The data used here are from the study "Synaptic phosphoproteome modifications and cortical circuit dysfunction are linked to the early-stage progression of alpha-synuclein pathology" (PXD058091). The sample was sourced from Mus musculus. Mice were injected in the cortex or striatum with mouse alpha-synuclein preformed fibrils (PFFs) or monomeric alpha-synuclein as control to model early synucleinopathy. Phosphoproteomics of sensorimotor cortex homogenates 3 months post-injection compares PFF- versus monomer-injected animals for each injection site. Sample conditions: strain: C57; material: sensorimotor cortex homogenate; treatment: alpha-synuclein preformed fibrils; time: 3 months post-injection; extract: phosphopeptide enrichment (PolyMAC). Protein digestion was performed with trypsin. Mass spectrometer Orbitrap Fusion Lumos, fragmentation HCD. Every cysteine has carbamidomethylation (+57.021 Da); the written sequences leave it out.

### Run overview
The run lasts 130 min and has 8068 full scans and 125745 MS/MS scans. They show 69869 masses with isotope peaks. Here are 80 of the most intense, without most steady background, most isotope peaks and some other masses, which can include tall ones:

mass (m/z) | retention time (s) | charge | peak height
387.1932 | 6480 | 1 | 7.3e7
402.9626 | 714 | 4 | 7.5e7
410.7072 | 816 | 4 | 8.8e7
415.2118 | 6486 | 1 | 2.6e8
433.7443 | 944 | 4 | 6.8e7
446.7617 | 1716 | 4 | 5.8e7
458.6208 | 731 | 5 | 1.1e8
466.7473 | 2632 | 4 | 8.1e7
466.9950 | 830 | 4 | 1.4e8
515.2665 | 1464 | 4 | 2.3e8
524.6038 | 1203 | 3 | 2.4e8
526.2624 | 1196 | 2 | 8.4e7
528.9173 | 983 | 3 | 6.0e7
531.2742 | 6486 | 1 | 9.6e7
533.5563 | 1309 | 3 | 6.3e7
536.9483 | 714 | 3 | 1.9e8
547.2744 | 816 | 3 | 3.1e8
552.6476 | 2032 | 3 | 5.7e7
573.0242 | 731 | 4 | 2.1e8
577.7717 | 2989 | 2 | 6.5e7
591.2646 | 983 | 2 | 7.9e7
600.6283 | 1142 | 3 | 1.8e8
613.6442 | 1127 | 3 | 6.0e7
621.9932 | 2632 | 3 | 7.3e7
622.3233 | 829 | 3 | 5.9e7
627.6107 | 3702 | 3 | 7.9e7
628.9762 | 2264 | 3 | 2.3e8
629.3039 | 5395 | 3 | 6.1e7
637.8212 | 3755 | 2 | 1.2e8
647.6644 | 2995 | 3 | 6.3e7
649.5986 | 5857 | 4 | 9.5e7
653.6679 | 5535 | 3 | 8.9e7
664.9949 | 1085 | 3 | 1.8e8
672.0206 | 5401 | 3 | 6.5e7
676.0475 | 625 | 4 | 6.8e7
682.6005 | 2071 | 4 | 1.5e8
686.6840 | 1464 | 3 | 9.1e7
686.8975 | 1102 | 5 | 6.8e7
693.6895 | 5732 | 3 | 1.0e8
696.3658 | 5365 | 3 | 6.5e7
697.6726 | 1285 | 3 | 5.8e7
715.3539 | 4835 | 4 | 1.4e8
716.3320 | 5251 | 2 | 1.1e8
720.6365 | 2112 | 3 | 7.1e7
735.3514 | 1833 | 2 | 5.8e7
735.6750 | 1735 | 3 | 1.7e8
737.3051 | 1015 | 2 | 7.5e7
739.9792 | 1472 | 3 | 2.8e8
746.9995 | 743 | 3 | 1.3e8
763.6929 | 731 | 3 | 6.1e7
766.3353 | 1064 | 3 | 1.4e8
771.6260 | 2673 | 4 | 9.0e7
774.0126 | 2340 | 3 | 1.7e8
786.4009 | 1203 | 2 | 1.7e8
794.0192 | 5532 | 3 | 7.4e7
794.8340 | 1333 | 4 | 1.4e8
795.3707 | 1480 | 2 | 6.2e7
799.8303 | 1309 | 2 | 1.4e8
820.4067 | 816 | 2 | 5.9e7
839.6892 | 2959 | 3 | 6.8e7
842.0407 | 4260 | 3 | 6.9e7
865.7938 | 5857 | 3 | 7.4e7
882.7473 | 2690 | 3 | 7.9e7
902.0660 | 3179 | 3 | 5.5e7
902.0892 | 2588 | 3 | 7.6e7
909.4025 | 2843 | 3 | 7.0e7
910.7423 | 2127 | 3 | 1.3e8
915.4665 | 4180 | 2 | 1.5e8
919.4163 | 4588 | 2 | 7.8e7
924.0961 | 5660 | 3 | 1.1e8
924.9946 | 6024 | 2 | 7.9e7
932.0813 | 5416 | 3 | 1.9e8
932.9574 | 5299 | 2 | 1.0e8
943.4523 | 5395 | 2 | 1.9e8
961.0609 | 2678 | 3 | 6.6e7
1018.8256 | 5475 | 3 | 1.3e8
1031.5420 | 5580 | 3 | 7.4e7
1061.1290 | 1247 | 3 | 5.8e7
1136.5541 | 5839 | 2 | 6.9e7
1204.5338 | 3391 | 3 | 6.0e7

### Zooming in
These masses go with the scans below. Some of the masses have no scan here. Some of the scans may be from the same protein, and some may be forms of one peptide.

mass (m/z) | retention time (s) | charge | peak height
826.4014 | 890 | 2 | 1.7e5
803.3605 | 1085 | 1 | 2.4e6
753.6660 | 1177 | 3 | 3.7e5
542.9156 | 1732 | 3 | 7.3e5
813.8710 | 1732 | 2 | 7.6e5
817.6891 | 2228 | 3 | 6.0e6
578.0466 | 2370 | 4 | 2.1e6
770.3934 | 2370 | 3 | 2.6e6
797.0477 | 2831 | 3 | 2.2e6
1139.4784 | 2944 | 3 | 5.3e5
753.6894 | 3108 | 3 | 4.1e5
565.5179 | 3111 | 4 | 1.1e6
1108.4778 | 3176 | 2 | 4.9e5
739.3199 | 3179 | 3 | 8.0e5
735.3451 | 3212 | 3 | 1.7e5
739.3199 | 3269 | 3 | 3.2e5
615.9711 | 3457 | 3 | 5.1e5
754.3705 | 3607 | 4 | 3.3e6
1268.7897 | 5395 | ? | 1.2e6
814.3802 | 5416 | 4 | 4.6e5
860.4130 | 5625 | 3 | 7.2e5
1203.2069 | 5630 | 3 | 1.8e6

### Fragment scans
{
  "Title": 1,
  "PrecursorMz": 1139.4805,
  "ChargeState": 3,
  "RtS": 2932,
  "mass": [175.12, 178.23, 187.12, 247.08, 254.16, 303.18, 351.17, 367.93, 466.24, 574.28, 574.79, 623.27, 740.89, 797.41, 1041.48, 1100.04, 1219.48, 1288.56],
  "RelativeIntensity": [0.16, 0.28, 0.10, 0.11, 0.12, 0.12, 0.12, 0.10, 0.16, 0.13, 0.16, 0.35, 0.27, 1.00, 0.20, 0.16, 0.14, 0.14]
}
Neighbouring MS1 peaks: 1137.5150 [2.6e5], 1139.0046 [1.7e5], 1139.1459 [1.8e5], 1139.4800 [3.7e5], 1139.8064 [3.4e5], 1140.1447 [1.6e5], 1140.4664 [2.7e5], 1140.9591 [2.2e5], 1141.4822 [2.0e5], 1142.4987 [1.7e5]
Proposed peptides:
1. MDNEDKQETQSPTMSPLAS[Phospho]PPSS[Phospho]PPHYQR via the M+1 peak (40%)
2. MDNEDKQETQSPTMS[Phospho]PLASPPSS[Phospho]PPHYQR via the M+1 peak (25%)
3. MDNEDKQETQS[Phospho]PTMSPLASPPSS[Phospho]PPHYQR via the M+1 peak (15%)
The site of the modification is ambiguous.
Ion assignments for the leading candidate: 175.12 y1, 247.08 b2, 303.18 y2, 466.24 y3, 574.28 y10-98^2, 623.27 y10^2, 797.41 y6, 1219.48 b10

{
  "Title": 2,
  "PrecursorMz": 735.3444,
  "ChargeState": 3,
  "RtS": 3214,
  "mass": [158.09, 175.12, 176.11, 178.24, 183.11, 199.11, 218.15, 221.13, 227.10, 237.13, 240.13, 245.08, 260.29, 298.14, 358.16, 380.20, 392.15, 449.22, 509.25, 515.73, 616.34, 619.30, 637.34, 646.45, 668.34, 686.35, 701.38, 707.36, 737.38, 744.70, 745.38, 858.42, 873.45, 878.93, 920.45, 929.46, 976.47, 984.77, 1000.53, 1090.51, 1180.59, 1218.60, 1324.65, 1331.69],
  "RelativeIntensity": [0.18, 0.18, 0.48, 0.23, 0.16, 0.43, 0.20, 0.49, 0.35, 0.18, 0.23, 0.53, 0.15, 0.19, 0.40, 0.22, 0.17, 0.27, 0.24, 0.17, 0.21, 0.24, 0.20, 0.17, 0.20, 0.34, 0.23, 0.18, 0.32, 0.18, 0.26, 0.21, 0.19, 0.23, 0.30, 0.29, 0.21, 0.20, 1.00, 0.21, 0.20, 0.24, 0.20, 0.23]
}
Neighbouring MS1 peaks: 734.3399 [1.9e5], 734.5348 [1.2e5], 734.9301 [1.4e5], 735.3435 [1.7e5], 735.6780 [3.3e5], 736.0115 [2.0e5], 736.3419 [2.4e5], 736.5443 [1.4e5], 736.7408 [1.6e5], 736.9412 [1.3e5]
Proposed peptides:
1. FTTS[Phospho]DVAAIETDKEGVQNAK (65%)
2. FTT[Phospho]SDVAAIETDKEGVQNAK (20%)
The site of the modification is ambiguous.
Ion assignments for the leading candidate: 218.15 y2, 221.13 a2, 616.34 y6, 737.38 y14^2, 745.38 y7, 878.93 y17-98^2, 929.46 y18-98^2, 1218.60 y11, 1331.69 y12

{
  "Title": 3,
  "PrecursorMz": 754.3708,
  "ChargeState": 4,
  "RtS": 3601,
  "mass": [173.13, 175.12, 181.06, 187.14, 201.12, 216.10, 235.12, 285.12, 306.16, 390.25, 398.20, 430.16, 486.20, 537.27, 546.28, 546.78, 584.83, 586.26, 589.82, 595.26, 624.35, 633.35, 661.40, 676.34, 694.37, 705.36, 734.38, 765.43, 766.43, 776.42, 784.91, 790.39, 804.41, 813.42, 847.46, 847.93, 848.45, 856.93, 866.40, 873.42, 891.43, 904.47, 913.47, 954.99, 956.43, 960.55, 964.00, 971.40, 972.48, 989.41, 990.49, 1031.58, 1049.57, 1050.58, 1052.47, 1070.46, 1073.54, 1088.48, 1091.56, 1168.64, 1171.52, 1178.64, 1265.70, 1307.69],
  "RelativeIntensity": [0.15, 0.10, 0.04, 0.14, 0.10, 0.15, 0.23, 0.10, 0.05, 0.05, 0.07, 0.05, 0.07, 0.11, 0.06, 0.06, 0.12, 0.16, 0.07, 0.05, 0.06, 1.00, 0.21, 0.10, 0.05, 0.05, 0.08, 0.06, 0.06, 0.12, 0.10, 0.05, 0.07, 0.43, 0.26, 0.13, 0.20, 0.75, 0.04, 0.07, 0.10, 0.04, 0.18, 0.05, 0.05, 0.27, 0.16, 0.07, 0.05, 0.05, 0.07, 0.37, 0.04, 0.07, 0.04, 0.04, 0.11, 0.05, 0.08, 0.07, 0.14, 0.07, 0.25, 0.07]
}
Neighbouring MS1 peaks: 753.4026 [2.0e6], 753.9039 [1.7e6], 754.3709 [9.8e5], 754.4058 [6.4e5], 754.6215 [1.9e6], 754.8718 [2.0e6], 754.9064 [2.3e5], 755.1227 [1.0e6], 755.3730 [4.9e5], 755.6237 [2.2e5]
Proposed peptides:
1. SQS[Phospho]LPHSATVTLSGTSDPHALADSALSKR (70%)
2. SQSLPHS[Phospho]ATVTLSGTSDPHALADSALSKR (25%)
The site of the modification is ambiguous.
Ion assignments for the leading candidate: 173.13 int(TV-28), 175.12 y1, 201.12 int(TV), 216.10 b2, 235.12 int(PH), 285.12 b3-98, 306.16 int(PHA), 390.25 y3, 398.20 b4-98, 486.20 b9-18^2, 546.28 b11-98^2, 546.78 b11-98^2 iso1, 584.83 y11^2, 586.26 b11-18^2, 595.26 b11^2, 624.35 y12-18^2, 633.35 y12^2, 661.40 y6, 734.38 y14^2, 776.42 y7, 784.91 y15^2, 804.41 y16-18^2, 813.42 y16^2, 847.46 y8, 847.93 y17-18^2, 856.93 y17^2, 891.43 b9-98, 904.47 y18-18^2, 913.47 y18^2, 954.99 y19-18^2, 960.55 y9, 964.00 y19^2, 971.40 b9-18, 989.41 b9, 1031.58 y10, 1070.46 b10-18, 1088.48 b10, 1091.56 b11-98, 1168.64 y11, 1171.52 b11-18, 1265.70 y12, 1307.69 y26-18^2

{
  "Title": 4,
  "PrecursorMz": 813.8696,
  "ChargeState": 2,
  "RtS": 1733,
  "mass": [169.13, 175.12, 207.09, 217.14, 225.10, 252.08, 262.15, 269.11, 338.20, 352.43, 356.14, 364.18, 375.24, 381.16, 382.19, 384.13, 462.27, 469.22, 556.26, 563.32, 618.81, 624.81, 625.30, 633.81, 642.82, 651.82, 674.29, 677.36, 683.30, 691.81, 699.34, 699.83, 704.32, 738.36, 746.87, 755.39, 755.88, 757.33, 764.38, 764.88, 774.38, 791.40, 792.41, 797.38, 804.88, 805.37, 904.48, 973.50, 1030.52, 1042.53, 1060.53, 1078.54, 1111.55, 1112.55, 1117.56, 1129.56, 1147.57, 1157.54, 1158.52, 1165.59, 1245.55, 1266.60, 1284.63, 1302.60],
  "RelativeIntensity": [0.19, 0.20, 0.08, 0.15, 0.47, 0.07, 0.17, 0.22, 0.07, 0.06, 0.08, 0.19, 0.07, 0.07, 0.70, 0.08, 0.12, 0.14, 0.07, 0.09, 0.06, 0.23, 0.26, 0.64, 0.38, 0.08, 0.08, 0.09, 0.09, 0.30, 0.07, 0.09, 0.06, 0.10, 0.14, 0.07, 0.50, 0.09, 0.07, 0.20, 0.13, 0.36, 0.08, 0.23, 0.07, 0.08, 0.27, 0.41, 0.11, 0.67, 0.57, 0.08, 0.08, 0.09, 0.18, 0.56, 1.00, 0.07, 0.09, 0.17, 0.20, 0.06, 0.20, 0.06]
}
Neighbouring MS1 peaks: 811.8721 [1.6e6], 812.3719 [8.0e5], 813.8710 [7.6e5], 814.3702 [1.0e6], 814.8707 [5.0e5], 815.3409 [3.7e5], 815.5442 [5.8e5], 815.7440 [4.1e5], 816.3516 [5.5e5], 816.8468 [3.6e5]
Proposed peptides:
1. LMHSSS[Phospho]LNNTSISR (95%)
Ion assignments: 175.12 y1, 207.09 int(HS-18), 217.14 a2, 225.10 int(HS), 262.15 y2, 269.11 int(MH), 356.14 int(MHS), 364.18 b3-18, 375.24 y3, 382.19 b3, 462.27 y4, 469.22 b4, 556.26 b5, 563.32 y5, 642.82 y12-98^2, 674.29 b12-18^2, 677.36 y6, 683.30 b12^2, 691.81 y12^2, 738.36 b7-98, 757.33 y13^2, 764.88 p-98^2, 774.38 y7-17, 791.40 y7, 804.88 p-18^2, 805.37 p-17^2, 904.48 y8, 973.50 y9-98, 1060.53 y10-98, 1147.57 y11-98, 1158.52 y10, 1245.55 y11, 1284.63 y12-98

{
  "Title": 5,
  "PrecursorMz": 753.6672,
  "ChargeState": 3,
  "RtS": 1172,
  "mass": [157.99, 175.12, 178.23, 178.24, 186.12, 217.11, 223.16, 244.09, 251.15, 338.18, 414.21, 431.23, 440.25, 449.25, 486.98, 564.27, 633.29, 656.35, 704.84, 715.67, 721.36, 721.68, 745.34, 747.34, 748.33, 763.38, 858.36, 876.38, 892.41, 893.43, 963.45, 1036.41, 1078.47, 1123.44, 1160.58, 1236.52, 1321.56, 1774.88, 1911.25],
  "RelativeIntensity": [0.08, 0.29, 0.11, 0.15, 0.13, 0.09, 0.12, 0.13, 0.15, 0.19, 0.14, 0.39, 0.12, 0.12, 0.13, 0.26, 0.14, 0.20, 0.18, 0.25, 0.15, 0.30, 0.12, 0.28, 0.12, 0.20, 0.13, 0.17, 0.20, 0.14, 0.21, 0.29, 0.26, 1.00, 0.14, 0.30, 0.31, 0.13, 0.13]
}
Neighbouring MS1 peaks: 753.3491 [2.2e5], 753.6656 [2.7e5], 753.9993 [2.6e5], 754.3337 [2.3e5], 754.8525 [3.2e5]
Proposed peptides:
1. ERQS[Phospho]SKNLLSCENSDQGAR (50%)
2. ERQSS[Phospho]KNLLSCENSDQGAR (50%)
The site of the modification is ambiguous.
Ion assignments for the leading candidate: 175.12 y1, 244.09 int(EN), 414.21 b3, 431.23 y4, 633.29 y6, 747.34 y7, 858.36 y8-18, 876.38 y8, 1036.41 y9, 1123.44 y10, 1236.52 y11

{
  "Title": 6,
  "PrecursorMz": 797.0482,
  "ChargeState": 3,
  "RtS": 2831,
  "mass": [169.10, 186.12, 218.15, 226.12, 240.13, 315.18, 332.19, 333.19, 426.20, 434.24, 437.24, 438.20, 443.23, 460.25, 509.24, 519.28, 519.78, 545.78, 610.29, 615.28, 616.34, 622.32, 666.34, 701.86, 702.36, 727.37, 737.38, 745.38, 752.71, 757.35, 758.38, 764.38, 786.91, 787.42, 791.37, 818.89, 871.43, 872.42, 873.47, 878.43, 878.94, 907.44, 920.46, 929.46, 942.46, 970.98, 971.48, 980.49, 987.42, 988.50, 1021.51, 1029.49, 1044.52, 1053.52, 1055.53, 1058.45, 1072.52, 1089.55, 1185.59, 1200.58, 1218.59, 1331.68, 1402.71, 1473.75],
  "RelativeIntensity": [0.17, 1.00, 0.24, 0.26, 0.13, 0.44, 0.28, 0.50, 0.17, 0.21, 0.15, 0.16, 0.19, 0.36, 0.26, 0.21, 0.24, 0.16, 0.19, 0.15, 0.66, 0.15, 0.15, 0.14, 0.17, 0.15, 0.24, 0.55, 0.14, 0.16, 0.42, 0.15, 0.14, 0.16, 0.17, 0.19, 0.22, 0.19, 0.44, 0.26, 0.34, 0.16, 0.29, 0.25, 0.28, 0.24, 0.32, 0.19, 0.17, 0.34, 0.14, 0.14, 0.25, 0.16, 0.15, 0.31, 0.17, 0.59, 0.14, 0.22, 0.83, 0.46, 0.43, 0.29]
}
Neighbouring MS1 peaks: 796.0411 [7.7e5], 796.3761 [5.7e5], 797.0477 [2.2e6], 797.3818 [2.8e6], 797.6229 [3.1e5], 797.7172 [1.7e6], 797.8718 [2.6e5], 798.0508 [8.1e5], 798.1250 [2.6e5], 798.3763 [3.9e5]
Proposed peptides:
1. GKFTTS[Phospho]DVAAIETDKEGVQNAK (95%)
2. GKFTT[Phospho]SDVAAIETDKEGVQNAK (5%)
The site of the modification is ambiguous.
Ion assignments for the leading candidate: 169.10 b2-17, 186.12 b2, 218.15 y2, 315.18 b3-18, 332.19 y3, 333.19 b3, 434.24 b4, 437.24 y8^2, 443.23 y4-17, 460.25 y4, 616.34 y6, 666.34 y12^2, 701.86 y13^2, 702.36 y13^2 iso1, 727.37 y7-18, 737.38 y14^2, 745.38 y7, 764.38 p-98^3, 786.91 y15^2, 787.42 y15^2 iso1, 791.37 p-17^3, 873.47 y8, 878.94 y17-98^2, 929.46 y18-98^2, 971.48 y9-17, 980.49 b19-98^2, 987.42 b9, 988.50 y9, 1053.52 y20-98^2, 1058.45 b10, 1072.52 y10-17, 1089.55 y10, 1200.58 y11-18, 1218.59 y11, 1331.68 y12, 1402.71 y13, 1473.75 y14

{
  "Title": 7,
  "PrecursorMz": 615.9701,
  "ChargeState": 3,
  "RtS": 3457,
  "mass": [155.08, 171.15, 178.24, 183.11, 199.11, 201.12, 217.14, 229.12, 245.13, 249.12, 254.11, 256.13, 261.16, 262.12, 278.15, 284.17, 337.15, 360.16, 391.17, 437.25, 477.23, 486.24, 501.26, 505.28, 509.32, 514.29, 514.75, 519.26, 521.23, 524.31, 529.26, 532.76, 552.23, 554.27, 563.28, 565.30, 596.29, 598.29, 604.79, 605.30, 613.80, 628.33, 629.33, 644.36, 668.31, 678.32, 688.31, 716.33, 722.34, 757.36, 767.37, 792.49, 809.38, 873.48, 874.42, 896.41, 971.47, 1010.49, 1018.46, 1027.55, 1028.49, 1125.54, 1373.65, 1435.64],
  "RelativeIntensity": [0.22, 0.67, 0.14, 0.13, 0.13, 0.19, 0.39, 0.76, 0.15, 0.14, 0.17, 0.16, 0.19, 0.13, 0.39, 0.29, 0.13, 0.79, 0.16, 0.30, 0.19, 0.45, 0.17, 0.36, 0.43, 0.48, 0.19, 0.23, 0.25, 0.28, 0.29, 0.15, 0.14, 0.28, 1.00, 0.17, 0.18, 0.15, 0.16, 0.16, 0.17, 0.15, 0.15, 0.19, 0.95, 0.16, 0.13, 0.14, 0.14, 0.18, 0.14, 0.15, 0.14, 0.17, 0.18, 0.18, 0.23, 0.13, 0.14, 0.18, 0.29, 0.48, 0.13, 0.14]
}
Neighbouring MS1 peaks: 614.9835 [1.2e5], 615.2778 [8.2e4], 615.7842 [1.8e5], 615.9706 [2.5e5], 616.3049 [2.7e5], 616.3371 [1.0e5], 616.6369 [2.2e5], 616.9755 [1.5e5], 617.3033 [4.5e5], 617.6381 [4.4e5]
Proposed peptides:
1. IDMIFTPGPPST[Phospho]PKHK (80%)
2. IDMIFTPGPPS[Phospho]TPKHK (15%)
The site of the modification is ambiguous.
Ion assignments for the leading candidate: 155.08 int(PG), 199.11 int(TP), 201.12 a2, 217.14 int(MI-28), 229.12 b2, 245.13 int(MI), 249.12 int(FT), 256.13 int(TPG), 261.16 int(IF), 284.17 y2, 360.16 b3, 437.25 y8-98^2, 477.23 y8-18^2, 486.24 y8^2, 509.32 y4, 514.29 y10-98^2, 514.75 y9^2, 554.27 y10-18^2, 563.28 y10^2, 604.79 y11-18^2, 613.80 y11^2, 678.32 y12-18^2, 874.42 y7, 971.47 y8, 1028.49 y9, 1125.54 y10, 1373.65 y12

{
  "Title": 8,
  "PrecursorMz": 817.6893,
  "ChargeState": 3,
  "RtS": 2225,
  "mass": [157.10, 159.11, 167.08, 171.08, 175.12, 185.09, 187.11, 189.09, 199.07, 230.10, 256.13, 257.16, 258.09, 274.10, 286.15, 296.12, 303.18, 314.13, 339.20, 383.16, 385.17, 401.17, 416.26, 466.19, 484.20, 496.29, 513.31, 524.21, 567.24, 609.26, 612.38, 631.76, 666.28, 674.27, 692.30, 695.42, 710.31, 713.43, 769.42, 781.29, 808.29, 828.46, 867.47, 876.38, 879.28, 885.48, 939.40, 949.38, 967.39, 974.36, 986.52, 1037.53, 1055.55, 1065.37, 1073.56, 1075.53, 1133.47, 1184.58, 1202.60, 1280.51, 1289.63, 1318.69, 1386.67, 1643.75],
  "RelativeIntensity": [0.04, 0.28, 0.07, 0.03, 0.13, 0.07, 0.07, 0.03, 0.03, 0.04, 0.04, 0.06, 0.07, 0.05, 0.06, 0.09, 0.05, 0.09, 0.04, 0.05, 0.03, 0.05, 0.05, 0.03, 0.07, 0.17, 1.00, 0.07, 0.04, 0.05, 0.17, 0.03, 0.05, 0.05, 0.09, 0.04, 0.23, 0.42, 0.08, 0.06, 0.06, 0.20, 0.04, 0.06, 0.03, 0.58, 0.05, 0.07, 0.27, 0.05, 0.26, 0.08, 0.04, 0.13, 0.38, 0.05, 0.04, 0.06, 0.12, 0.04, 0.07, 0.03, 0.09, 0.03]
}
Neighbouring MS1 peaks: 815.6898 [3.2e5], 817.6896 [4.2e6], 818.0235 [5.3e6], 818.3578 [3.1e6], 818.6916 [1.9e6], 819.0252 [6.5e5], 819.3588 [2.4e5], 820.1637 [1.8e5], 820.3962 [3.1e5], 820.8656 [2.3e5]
Proposed peptides:
1. SVS[Phospho]ESHTPCPSESTGDTVPLQR (45%)
2. SVSES[Phospho]HTPCPSESTGDTVPLQR (30%)
3. SVSESHT[Phospho]PCPSESTGDTVPLQR (20%)
The site of the modification is ambiguous.
Ion assignments for the leading candidate: 157.10 int(PS-28), 159.11 a2, 167.08 int(PS-18), 171.08 int(ST-18), 175.12 y1, 185.09 int(PS), 187.11 b2, 189.09 int(ST), 230.10 int(PC-28), 256.13 b3-98, 257.16 y4^2, 258.09 int(PC), 274.10 int(TGD), 286.15 y2-17, 296.12 int(PSE-18), 303.18 y2, 314.13 int(PSE), 339.20 int(PLQ), 385.17 b4-98, 401.17 int(PSES), 416.26 y3, 484.20 b9-98^2, 496.29 y4-17, 513.31 y4, 609.26 b6-98, 612.38 y5, 695.42 y6-18, 710.31 b7-98, 713.43 y6, 808.29 b7, 828.46 y7, 867.47 y8-18, 885.48 y8, 967.39 b9-98, 986.52 y9, 1055.55 y10-18, 1065.37 b9, 1073.56 y10, 1184.58 y11-18, 1202.60 y11, 1280.51 b12-98, 1289.63 y12, 1386.67 y13

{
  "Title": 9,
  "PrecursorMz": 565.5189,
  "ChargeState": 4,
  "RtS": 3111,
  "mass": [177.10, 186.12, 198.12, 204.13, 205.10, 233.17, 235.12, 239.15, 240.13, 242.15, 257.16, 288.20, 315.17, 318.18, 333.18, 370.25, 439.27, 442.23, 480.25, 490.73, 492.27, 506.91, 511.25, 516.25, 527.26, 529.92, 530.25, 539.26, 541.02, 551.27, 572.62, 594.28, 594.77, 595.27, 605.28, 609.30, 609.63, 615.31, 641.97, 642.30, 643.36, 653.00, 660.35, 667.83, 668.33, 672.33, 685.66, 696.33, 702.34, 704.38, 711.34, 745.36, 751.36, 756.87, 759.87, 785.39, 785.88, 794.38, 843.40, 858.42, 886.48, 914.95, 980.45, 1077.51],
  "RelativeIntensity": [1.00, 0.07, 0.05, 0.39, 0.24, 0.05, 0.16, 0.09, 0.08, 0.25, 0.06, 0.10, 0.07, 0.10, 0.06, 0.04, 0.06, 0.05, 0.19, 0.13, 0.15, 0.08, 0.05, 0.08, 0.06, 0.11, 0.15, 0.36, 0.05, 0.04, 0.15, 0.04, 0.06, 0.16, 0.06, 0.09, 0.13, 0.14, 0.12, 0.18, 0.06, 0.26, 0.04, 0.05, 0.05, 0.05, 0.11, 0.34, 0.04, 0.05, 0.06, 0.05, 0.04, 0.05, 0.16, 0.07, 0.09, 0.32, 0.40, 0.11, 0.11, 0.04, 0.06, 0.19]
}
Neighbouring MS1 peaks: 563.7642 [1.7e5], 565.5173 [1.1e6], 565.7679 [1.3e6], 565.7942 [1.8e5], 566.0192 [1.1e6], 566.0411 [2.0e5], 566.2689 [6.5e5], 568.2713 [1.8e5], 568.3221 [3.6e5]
Proposed peptides:
1. GFLQKS[Phospho]PSKEPHFTDFEGK (98%)
Ion assignments: 177.10 a2, 186.12 y2-18, 204.13 y2, 205.10 b2, 235.12 int(PH), 242.15 int(LQ), 257.16 int(QK), 315.17 y3-18, 318.18 b3, 333.18 y3, 370.25 int(LQK), 442.23 int(PSKE), 480.25 y4, 490.73 y8^2, 506.91 y13^3, 527.26 b9^2, 530.25 y9-18^2, 539.26 y9^2, 541.02 p-98^4, 551.27 y18^4, 594.77 y10-18^2, 595.27 y5, 605.28 y15^3, 643.36 b6-98, 667.83 y11^2, 668.33 y11^2 iso1, 685.66 y17^3, 696.33 y6, 702.34 y12-18^2, 711.34 y12^2, 751.36 y13-17^2, 759.87 y13^2, 794.38 y14-98^2, 843.40 y7, 858.42 y15-98^2, 914.95 b16-98^2, 980.45 y8, 1077.51 y9

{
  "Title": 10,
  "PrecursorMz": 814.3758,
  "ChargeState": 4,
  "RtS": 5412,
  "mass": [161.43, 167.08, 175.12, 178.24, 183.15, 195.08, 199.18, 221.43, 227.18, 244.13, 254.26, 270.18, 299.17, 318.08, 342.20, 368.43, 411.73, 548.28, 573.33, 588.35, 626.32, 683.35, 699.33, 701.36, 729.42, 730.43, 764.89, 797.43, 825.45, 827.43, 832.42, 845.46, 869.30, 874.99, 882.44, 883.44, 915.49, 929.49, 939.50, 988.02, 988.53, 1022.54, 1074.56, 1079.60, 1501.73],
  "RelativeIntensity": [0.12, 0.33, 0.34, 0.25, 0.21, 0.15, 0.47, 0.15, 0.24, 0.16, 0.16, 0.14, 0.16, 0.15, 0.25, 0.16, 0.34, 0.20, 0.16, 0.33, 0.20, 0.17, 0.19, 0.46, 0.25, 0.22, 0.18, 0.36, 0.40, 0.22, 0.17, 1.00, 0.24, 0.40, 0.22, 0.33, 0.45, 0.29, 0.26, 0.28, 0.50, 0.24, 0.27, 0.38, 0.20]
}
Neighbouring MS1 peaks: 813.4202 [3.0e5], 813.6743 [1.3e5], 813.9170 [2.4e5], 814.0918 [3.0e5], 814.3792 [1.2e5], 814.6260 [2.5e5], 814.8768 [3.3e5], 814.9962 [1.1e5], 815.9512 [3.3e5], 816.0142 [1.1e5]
Proposed peptides:
1. RGS[Phospho]MNNEMLS[Phospho]PEVGPVRDPLADGVEVLGR (90%)
Ion assignments: 175.12 y1, 270.18 int(VLG), 342.20 int(EVL), 573.33 y5, 729.42 y7, 825.45 y16^2, 827.43 y8-17, 869.30 b7, 874.99 y17^2, 915.49 y9, 939.50 y18^2, 988.02 y19^2, 988.53 y19^2 iso1, 1022.54 y20-98^2

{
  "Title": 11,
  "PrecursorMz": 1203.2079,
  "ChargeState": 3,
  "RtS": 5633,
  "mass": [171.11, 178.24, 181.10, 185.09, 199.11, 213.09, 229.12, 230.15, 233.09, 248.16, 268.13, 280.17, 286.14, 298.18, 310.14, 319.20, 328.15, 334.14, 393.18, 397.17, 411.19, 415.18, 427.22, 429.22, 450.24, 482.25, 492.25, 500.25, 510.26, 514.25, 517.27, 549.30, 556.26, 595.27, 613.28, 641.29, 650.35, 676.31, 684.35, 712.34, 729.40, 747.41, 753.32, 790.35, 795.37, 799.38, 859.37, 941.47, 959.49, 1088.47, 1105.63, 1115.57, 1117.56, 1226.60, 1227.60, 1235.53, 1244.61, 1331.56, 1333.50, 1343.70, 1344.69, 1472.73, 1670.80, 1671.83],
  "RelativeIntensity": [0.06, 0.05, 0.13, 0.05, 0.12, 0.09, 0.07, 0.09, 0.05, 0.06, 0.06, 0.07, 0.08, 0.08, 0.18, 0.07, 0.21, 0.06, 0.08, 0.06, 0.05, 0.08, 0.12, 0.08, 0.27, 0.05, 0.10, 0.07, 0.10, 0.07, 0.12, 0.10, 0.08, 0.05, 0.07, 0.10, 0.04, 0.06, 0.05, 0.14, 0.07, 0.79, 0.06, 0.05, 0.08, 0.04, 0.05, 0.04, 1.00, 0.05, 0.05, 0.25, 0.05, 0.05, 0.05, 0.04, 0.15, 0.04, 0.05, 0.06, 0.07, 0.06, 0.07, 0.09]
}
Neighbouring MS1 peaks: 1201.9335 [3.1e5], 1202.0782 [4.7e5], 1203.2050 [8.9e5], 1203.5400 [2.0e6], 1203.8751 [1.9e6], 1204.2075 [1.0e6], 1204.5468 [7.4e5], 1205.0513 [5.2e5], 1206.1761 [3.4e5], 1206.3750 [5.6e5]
Proposed peptides:
1. EMTKWNS[Phospho]NDFIDAFASPTEVEGVPDPTVMATK (70%)
2. EMTKWNSNDFIDAFAS[Phospho]PTEVEGVPDPTVMATK (25%)
The site of the modification is ambiguous.
Ion assignments for the leading candidate: 171.11 int(PT-28), 181.10 int(PT-18), 185.09 int(SP), 199.11 int(PT), 213.09 int(PD), 229.12 int(ID), 230.15 y2-18, 233.09 a2, 248.16 y2, 268.13 int(SPT-18), 280.17 int(PTV-18), 286.14 int(SPT), 298.18 int(PTV), 310.14 int(PDP), 319.20 y3, 328.15 int(PTE), 334.14 a3, 411.19 int(PDPT), 415.18 int(SPTE), 427.22 int(PTEV), 429.22 int(PTVM), 450.24 y4, 500.25 int(PTVMA), 510.26 int(PDPTV), 549.30 y5, 556.26 int(PTEVE), 613.28 int(PTEVEG), 641.29 int(PDPTVM), 650.35 y6, 676.31 b5, 729.40 y7-18, 747.41 y7, 790.35 b6, 859.37 b7-98, 941.47 y9-18, 959.49 y9, 1115.57 y11, 1226.60 y12-18, 1227.60 y12-17, 1244.61 y12, 1333.50 b10, 1343.70 y13, 1472.73 y14

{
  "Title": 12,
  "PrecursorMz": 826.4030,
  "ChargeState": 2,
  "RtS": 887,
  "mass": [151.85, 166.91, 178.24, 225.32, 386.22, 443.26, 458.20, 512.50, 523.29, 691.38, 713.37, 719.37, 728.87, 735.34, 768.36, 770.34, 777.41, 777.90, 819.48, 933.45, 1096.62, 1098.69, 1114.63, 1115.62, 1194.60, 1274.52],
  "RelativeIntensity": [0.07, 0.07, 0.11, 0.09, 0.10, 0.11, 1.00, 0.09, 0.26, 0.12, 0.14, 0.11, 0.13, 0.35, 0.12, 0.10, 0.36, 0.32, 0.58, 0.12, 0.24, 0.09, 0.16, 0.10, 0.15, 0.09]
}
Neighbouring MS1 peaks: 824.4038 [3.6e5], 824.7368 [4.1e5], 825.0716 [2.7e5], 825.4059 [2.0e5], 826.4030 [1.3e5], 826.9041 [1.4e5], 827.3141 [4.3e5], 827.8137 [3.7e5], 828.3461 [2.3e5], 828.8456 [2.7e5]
Proposed peptides:
1. RGEDPPT[Phospho]PPPRPQK (60%)
Ion assignments: 458.20 b4, 735.34 b7-98, 777.41 p-98^2, 819.48 y7, 1096.62 y10-98, 1194.60 y10

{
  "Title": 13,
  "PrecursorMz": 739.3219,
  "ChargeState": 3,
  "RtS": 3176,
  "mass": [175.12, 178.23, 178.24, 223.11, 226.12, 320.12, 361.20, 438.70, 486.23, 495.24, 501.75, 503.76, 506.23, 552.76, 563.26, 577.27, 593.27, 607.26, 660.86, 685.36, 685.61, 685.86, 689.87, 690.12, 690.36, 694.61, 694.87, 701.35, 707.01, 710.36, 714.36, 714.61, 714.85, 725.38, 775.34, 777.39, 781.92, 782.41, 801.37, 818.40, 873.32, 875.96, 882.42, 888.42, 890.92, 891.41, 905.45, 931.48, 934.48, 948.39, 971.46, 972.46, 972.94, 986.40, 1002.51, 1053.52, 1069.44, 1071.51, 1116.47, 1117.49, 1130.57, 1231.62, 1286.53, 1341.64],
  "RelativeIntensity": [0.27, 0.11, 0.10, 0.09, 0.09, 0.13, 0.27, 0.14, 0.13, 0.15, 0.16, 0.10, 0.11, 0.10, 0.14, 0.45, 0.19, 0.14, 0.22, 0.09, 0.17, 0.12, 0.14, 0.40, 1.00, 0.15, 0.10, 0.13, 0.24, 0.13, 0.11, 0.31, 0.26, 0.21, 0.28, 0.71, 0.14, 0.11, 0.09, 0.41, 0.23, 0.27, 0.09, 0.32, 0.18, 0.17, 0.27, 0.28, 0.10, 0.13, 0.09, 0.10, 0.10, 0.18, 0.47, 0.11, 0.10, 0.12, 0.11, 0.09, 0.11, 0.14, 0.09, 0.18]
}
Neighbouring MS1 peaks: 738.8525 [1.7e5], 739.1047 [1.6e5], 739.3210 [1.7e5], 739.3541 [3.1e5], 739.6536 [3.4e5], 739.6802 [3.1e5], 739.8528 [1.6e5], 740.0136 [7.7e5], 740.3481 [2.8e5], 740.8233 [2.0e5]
Proposed peptides:
1. SSYSSQHGGGVS[Phospho]PQSLSEWR (98%)
Ion assignments: 175.12 y1, 226.12 int(PQ), 320.12 b3-18, 361.20 y2, 501.75 y8^2, 577.27 y4, 607.26 b13-98^2, 690.36 y5, 777.39 y6, 888.42 y7-17, 890.92 y17-98^2, 905.45 y7, 948.39 b10, 972.46 y18-98^2, 1002.51 y8, 1071.51 y9-98, 1116.47 b12-98, 1341.64 y13-98

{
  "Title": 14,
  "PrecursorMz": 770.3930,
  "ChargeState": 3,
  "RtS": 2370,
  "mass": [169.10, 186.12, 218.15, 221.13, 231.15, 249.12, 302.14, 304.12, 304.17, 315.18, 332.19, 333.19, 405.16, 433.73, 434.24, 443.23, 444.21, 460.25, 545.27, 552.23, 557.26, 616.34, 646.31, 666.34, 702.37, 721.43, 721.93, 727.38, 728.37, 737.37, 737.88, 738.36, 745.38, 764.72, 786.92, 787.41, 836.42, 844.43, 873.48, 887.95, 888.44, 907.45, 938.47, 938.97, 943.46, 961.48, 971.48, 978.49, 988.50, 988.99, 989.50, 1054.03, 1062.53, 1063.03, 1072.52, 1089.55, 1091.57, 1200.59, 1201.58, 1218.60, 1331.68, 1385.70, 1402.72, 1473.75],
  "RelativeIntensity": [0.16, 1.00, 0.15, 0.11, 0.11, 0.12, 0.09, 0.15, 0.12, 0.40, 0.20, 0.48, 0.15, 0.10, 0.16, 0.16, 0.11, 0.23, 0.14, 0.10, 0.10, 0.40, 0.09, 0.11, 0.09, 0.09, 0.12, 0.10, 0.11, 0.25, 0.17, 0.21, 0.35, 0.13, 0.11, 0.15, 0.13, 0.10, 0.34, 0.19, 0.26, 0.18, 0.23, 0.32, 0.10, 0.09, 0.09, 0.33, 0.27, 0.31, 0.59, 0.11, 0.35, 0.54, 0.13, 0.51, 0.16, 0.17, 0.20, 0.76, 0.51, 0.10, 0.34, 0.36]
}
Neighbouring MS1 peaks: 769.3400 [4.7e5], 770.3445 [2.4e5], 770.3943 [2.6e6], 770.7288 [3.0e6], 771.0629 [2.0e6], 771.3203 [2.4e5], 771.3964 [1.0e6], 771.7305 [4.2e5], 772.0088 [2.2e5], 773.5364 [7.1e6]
Against scan 6, this peptide measures about 79.97 Da lighter. Recurring here: scan 6's y9, y10, y11, y12, y12^2, y13, y14 and y15^2. Moved by the same mass: that scan's b9 to 907.45, b10 to 978.49.
Proposed peptides:
1. GKFTTSDVAAIETDKEGVQNAK (99%)
Ion assignments: 169.10 b2-17, 186.12 b2, 218.15 y2, 221.13 int(FT-28), 249.12 int(FT), 302.14 int(SDV), 304.12 int(TSD), 315.18 b3-18, 332.19 y3, 333.19 b3, 405.16 int(TTSD), 434.24 b4, 443.23 y4-17, 460.25 y4, 616.34 y6, 666.34 y12^2, 727.38 y7-18, 745.38 y7, 764.72 p-17^3, 786.92 y15^2, 787.41 y15^2 iso1, 836.42 b8, 844.43 y16^2, 873.48 y8, 887.95 y17^2, 888.44 y17^2 iso1, 907.45 b9, 938.47 y18^2, 938.97 y18^2 iso1, 971.48 y9-17, 978.49 b10, 988.50 y9, 988.99 y19^2, 989.50 b19^2, 1062.53 y20^2, 1063.03 y20^2 iso1, 1072.52 y10-17, 1089.55 y10, 1091.57 b11, 1200.59 y11-18, 1201.58 y11-17, 1218.60 y11, 1331.68 y12, 1385.70 y13-17, 1402.72 y13, 1473.75 y14

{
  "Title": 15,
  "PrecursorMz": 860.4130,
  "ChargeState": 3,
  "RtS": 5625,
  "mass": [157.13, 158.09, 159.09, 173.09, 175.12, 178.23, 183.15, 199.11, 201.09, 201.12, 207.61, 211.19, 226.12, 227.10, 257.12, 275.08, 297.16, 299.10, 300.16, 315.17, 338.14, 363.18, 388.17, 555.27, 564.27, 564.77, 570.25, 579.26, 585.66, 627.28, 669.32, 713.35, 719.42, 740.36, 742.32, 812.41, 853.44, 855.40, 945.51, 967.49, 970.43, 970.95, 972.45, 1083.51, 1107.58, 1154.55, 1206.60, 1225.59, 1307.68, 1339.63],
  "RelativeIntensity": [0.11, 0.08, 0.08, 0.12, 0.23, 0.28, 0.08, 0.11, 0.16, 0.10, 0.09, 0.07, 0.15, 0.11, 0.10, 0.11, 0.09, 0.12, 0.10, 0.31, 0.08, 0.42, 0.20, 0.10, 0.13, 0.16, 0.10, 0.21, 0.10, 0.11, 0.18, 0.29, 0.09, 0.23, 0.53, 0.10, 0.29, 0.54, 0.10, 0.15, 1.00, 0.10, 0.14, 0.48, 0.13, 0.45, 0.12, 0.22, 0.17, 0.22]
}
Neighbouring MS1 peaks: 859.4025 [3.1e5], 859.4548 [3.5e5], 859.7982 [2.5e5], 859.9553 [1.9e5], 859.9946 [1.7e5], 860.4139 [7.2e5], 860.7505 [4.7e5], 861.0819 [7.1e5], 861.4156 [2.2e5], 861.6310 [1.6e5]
Proposed peptides:
1. KADPQEAINCLNAAIDIYTDMGR (99%)
Ion assignments: 158.09 y1-17, 173.09 int(EA-28), 175.12 y1, 201.09 int(EA), 226.12 int(PQ), 257.12 int(NAA), 275.08 int(NC), 297.16 b3-18, 300.16 int(AID), 315.17 b3, 363.18 y3, 388.17 int(INC), 564.27 b10^2, 564.77 b10^2 iso1, 579.26 y5, 669.32 b6, 713.35 b13^2, 740.36 b7, 742.32 y6, 853.44 b8, 855.40 y7, 967.49 b9, 970.43 y8, 1083.51 y9, 1154.55 y10, 1225.59 y11, 1339.63 y12

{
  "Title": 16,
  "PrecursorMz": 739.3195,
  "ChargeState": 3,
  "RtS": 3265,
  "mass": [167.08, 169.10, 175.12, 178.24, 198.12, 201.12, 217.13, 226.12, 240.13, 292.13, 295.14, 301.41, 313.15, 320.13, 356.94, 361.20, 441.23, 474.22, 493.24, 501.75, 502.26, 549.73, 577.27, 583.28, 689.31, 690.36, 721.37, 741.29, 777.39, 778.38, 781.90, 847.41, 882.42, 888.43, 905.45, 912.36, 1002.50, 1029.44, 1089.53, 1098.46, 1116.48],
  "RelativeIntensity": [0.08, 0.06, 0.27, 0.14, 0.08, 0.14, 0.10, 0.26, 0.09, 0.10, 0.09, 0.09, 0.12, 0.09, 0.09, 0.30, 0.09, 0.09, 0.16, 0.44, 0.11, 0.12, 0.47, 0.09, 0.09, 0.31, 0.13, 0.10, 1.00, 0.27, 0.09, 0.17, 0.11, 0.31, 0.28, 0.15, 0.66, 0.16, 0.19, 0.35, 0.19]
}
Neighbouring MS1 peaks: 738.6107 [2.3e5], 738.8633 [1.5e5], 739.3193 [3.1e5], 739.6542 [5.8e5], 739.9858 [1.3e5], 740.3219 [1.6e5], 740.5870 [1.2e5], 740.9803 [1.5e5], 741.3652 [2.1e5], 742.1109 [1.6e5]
Proposed peptides:
1. SSYSS[Phospho]QHGGGVSPQSLSEWR (40%)
2. S[Phospho]SYSSQHGGGVSPQSLSEWR (20%)
3. SS[Phospho]YSSQHGGGVSPQSLSEWR (15%)
4. SSYS[Phospho]SQHGGGVSPQSLSEWR (10%)
The site of the modification is ambiguous.
Ion assignments for the leading candidate: 175.12 y1, 198.12 int(PQ-28), 201.12 int(SL), 226.12 int(PQ), 295.14 int(SPQ-18), 313.15 int(SPQ), 320.13 b3-18, 361.20 y2, 493.24 y8-17^2, 501.75 y8^2, 577.27 y4, 690.36 y5, 777.39 y6, 847.41 y16-98^2, 905.45 y7, 1002.50 y8, 1029.44 b11-98, 1089.53 y9, 1116.48 b12-98

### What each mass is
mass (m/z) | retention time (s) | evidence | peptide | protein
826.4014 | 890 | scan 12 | RGEDPPT[Phospho]PPPRPQK (uncertain) | Reps2, if the peptide is right
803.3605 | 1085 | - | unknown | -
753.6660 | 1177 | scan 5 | ERQS[Phospho]SKNLLSCENSDQGAR (site uncertain) | Gad1
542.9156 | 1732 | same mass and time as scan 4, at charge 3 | LMHSSS[Phospho]LNNTSISR | Pde4b
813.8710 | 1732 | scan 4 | LMHSSS[Phospho]LNNTSISR | Pde4b
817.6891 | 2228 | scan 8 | SVS[Phospho]ESHTPCPSESTGDTVPLQR (site uncertain) | Tbc1d22a
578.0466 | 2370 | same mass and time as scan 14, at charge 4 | GKFTTSDVAAIETDKEGVQNAK | Hk1
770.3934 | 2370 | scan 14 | GKFTTSDVAAIETDKEGVQNAK | Hk1
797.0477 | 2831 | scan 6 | GKFTTS[Phospho]DVAAIETDKEGVQNAK (site uncertain) | Hk1
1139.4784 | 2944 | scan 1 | MDNEDKQETQSPTMSPLAS[Phospho]PPSS[Phospho]PPHYQR via the M+1 peak (only a guess) | Reps2, if the peptide is right
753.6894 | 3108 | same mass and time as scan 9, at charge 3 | GFLQKS[Phospho]PSKEPHFTDFEGK | Slc38a3
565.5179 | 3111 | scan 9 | GFLQKS[Phospho]PSKEPHFTDFEGK | Slc38a3
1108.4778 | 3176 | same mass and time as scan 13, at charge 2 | SSYSSQHGGGVS[Phospho]PQSLSEWR | Pitpnm1
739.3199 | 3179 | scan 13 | SSYSSQHGGGVS[Phospho]PQSLSEWR | Pitpnm1
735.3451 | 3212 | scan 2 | FTTS[Phospho]DVAAIETDKEGVQNAK (site uncertain) | Hk1
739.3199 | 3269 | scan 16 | SSYSS[Phospho]QHGGGVSPQSLSEWR (site uncertain) | Pitpnm1
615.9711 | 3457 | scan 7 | IDMIFTPGPPST[Phospho]PKHK (site uncertain) | Kcnq3
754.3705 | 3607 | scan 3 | SQS[Phospho]LPHSATVTLSGTSDPHALADSALSKR (site uncertain) | Tbc1d22a
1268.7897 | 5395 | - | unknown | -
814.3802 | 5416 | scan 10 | RGS[Phospho]MNNEMLS[Phospho]PEVGPVRDPLADGVEVLGR | Pitpnm1
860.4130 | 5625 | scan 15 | KADPQEAINCLNAAIDIYTDMGR | Napb
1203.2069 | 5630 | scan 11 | EMTKWNS[Phospho]NDFIDAFASPTEVEGVPDPTVMATK (site uncertain) | Pitpnm1

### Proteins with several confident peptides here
- Scans 2, 6 and 14: 2 peptides of Hexokinase-1 (Hk1, P17710). These scans cover residues 388-409 of its 974 residues.
- Scans 3 and 8: 2 peptides of TBC1 domain family member 22A (Tbc1d22a, Q8R5A6). These scans cover residues 142-192 of its 516 residues.
- Scans 10, 11, 13 and 16: 3 peptides of Membrane-associated phosphatidylinositol transfer protein 1 (Pitpnm1, O35954). These scans cover residues 315-334, 367-398 and 591-619 of its 1243 residues.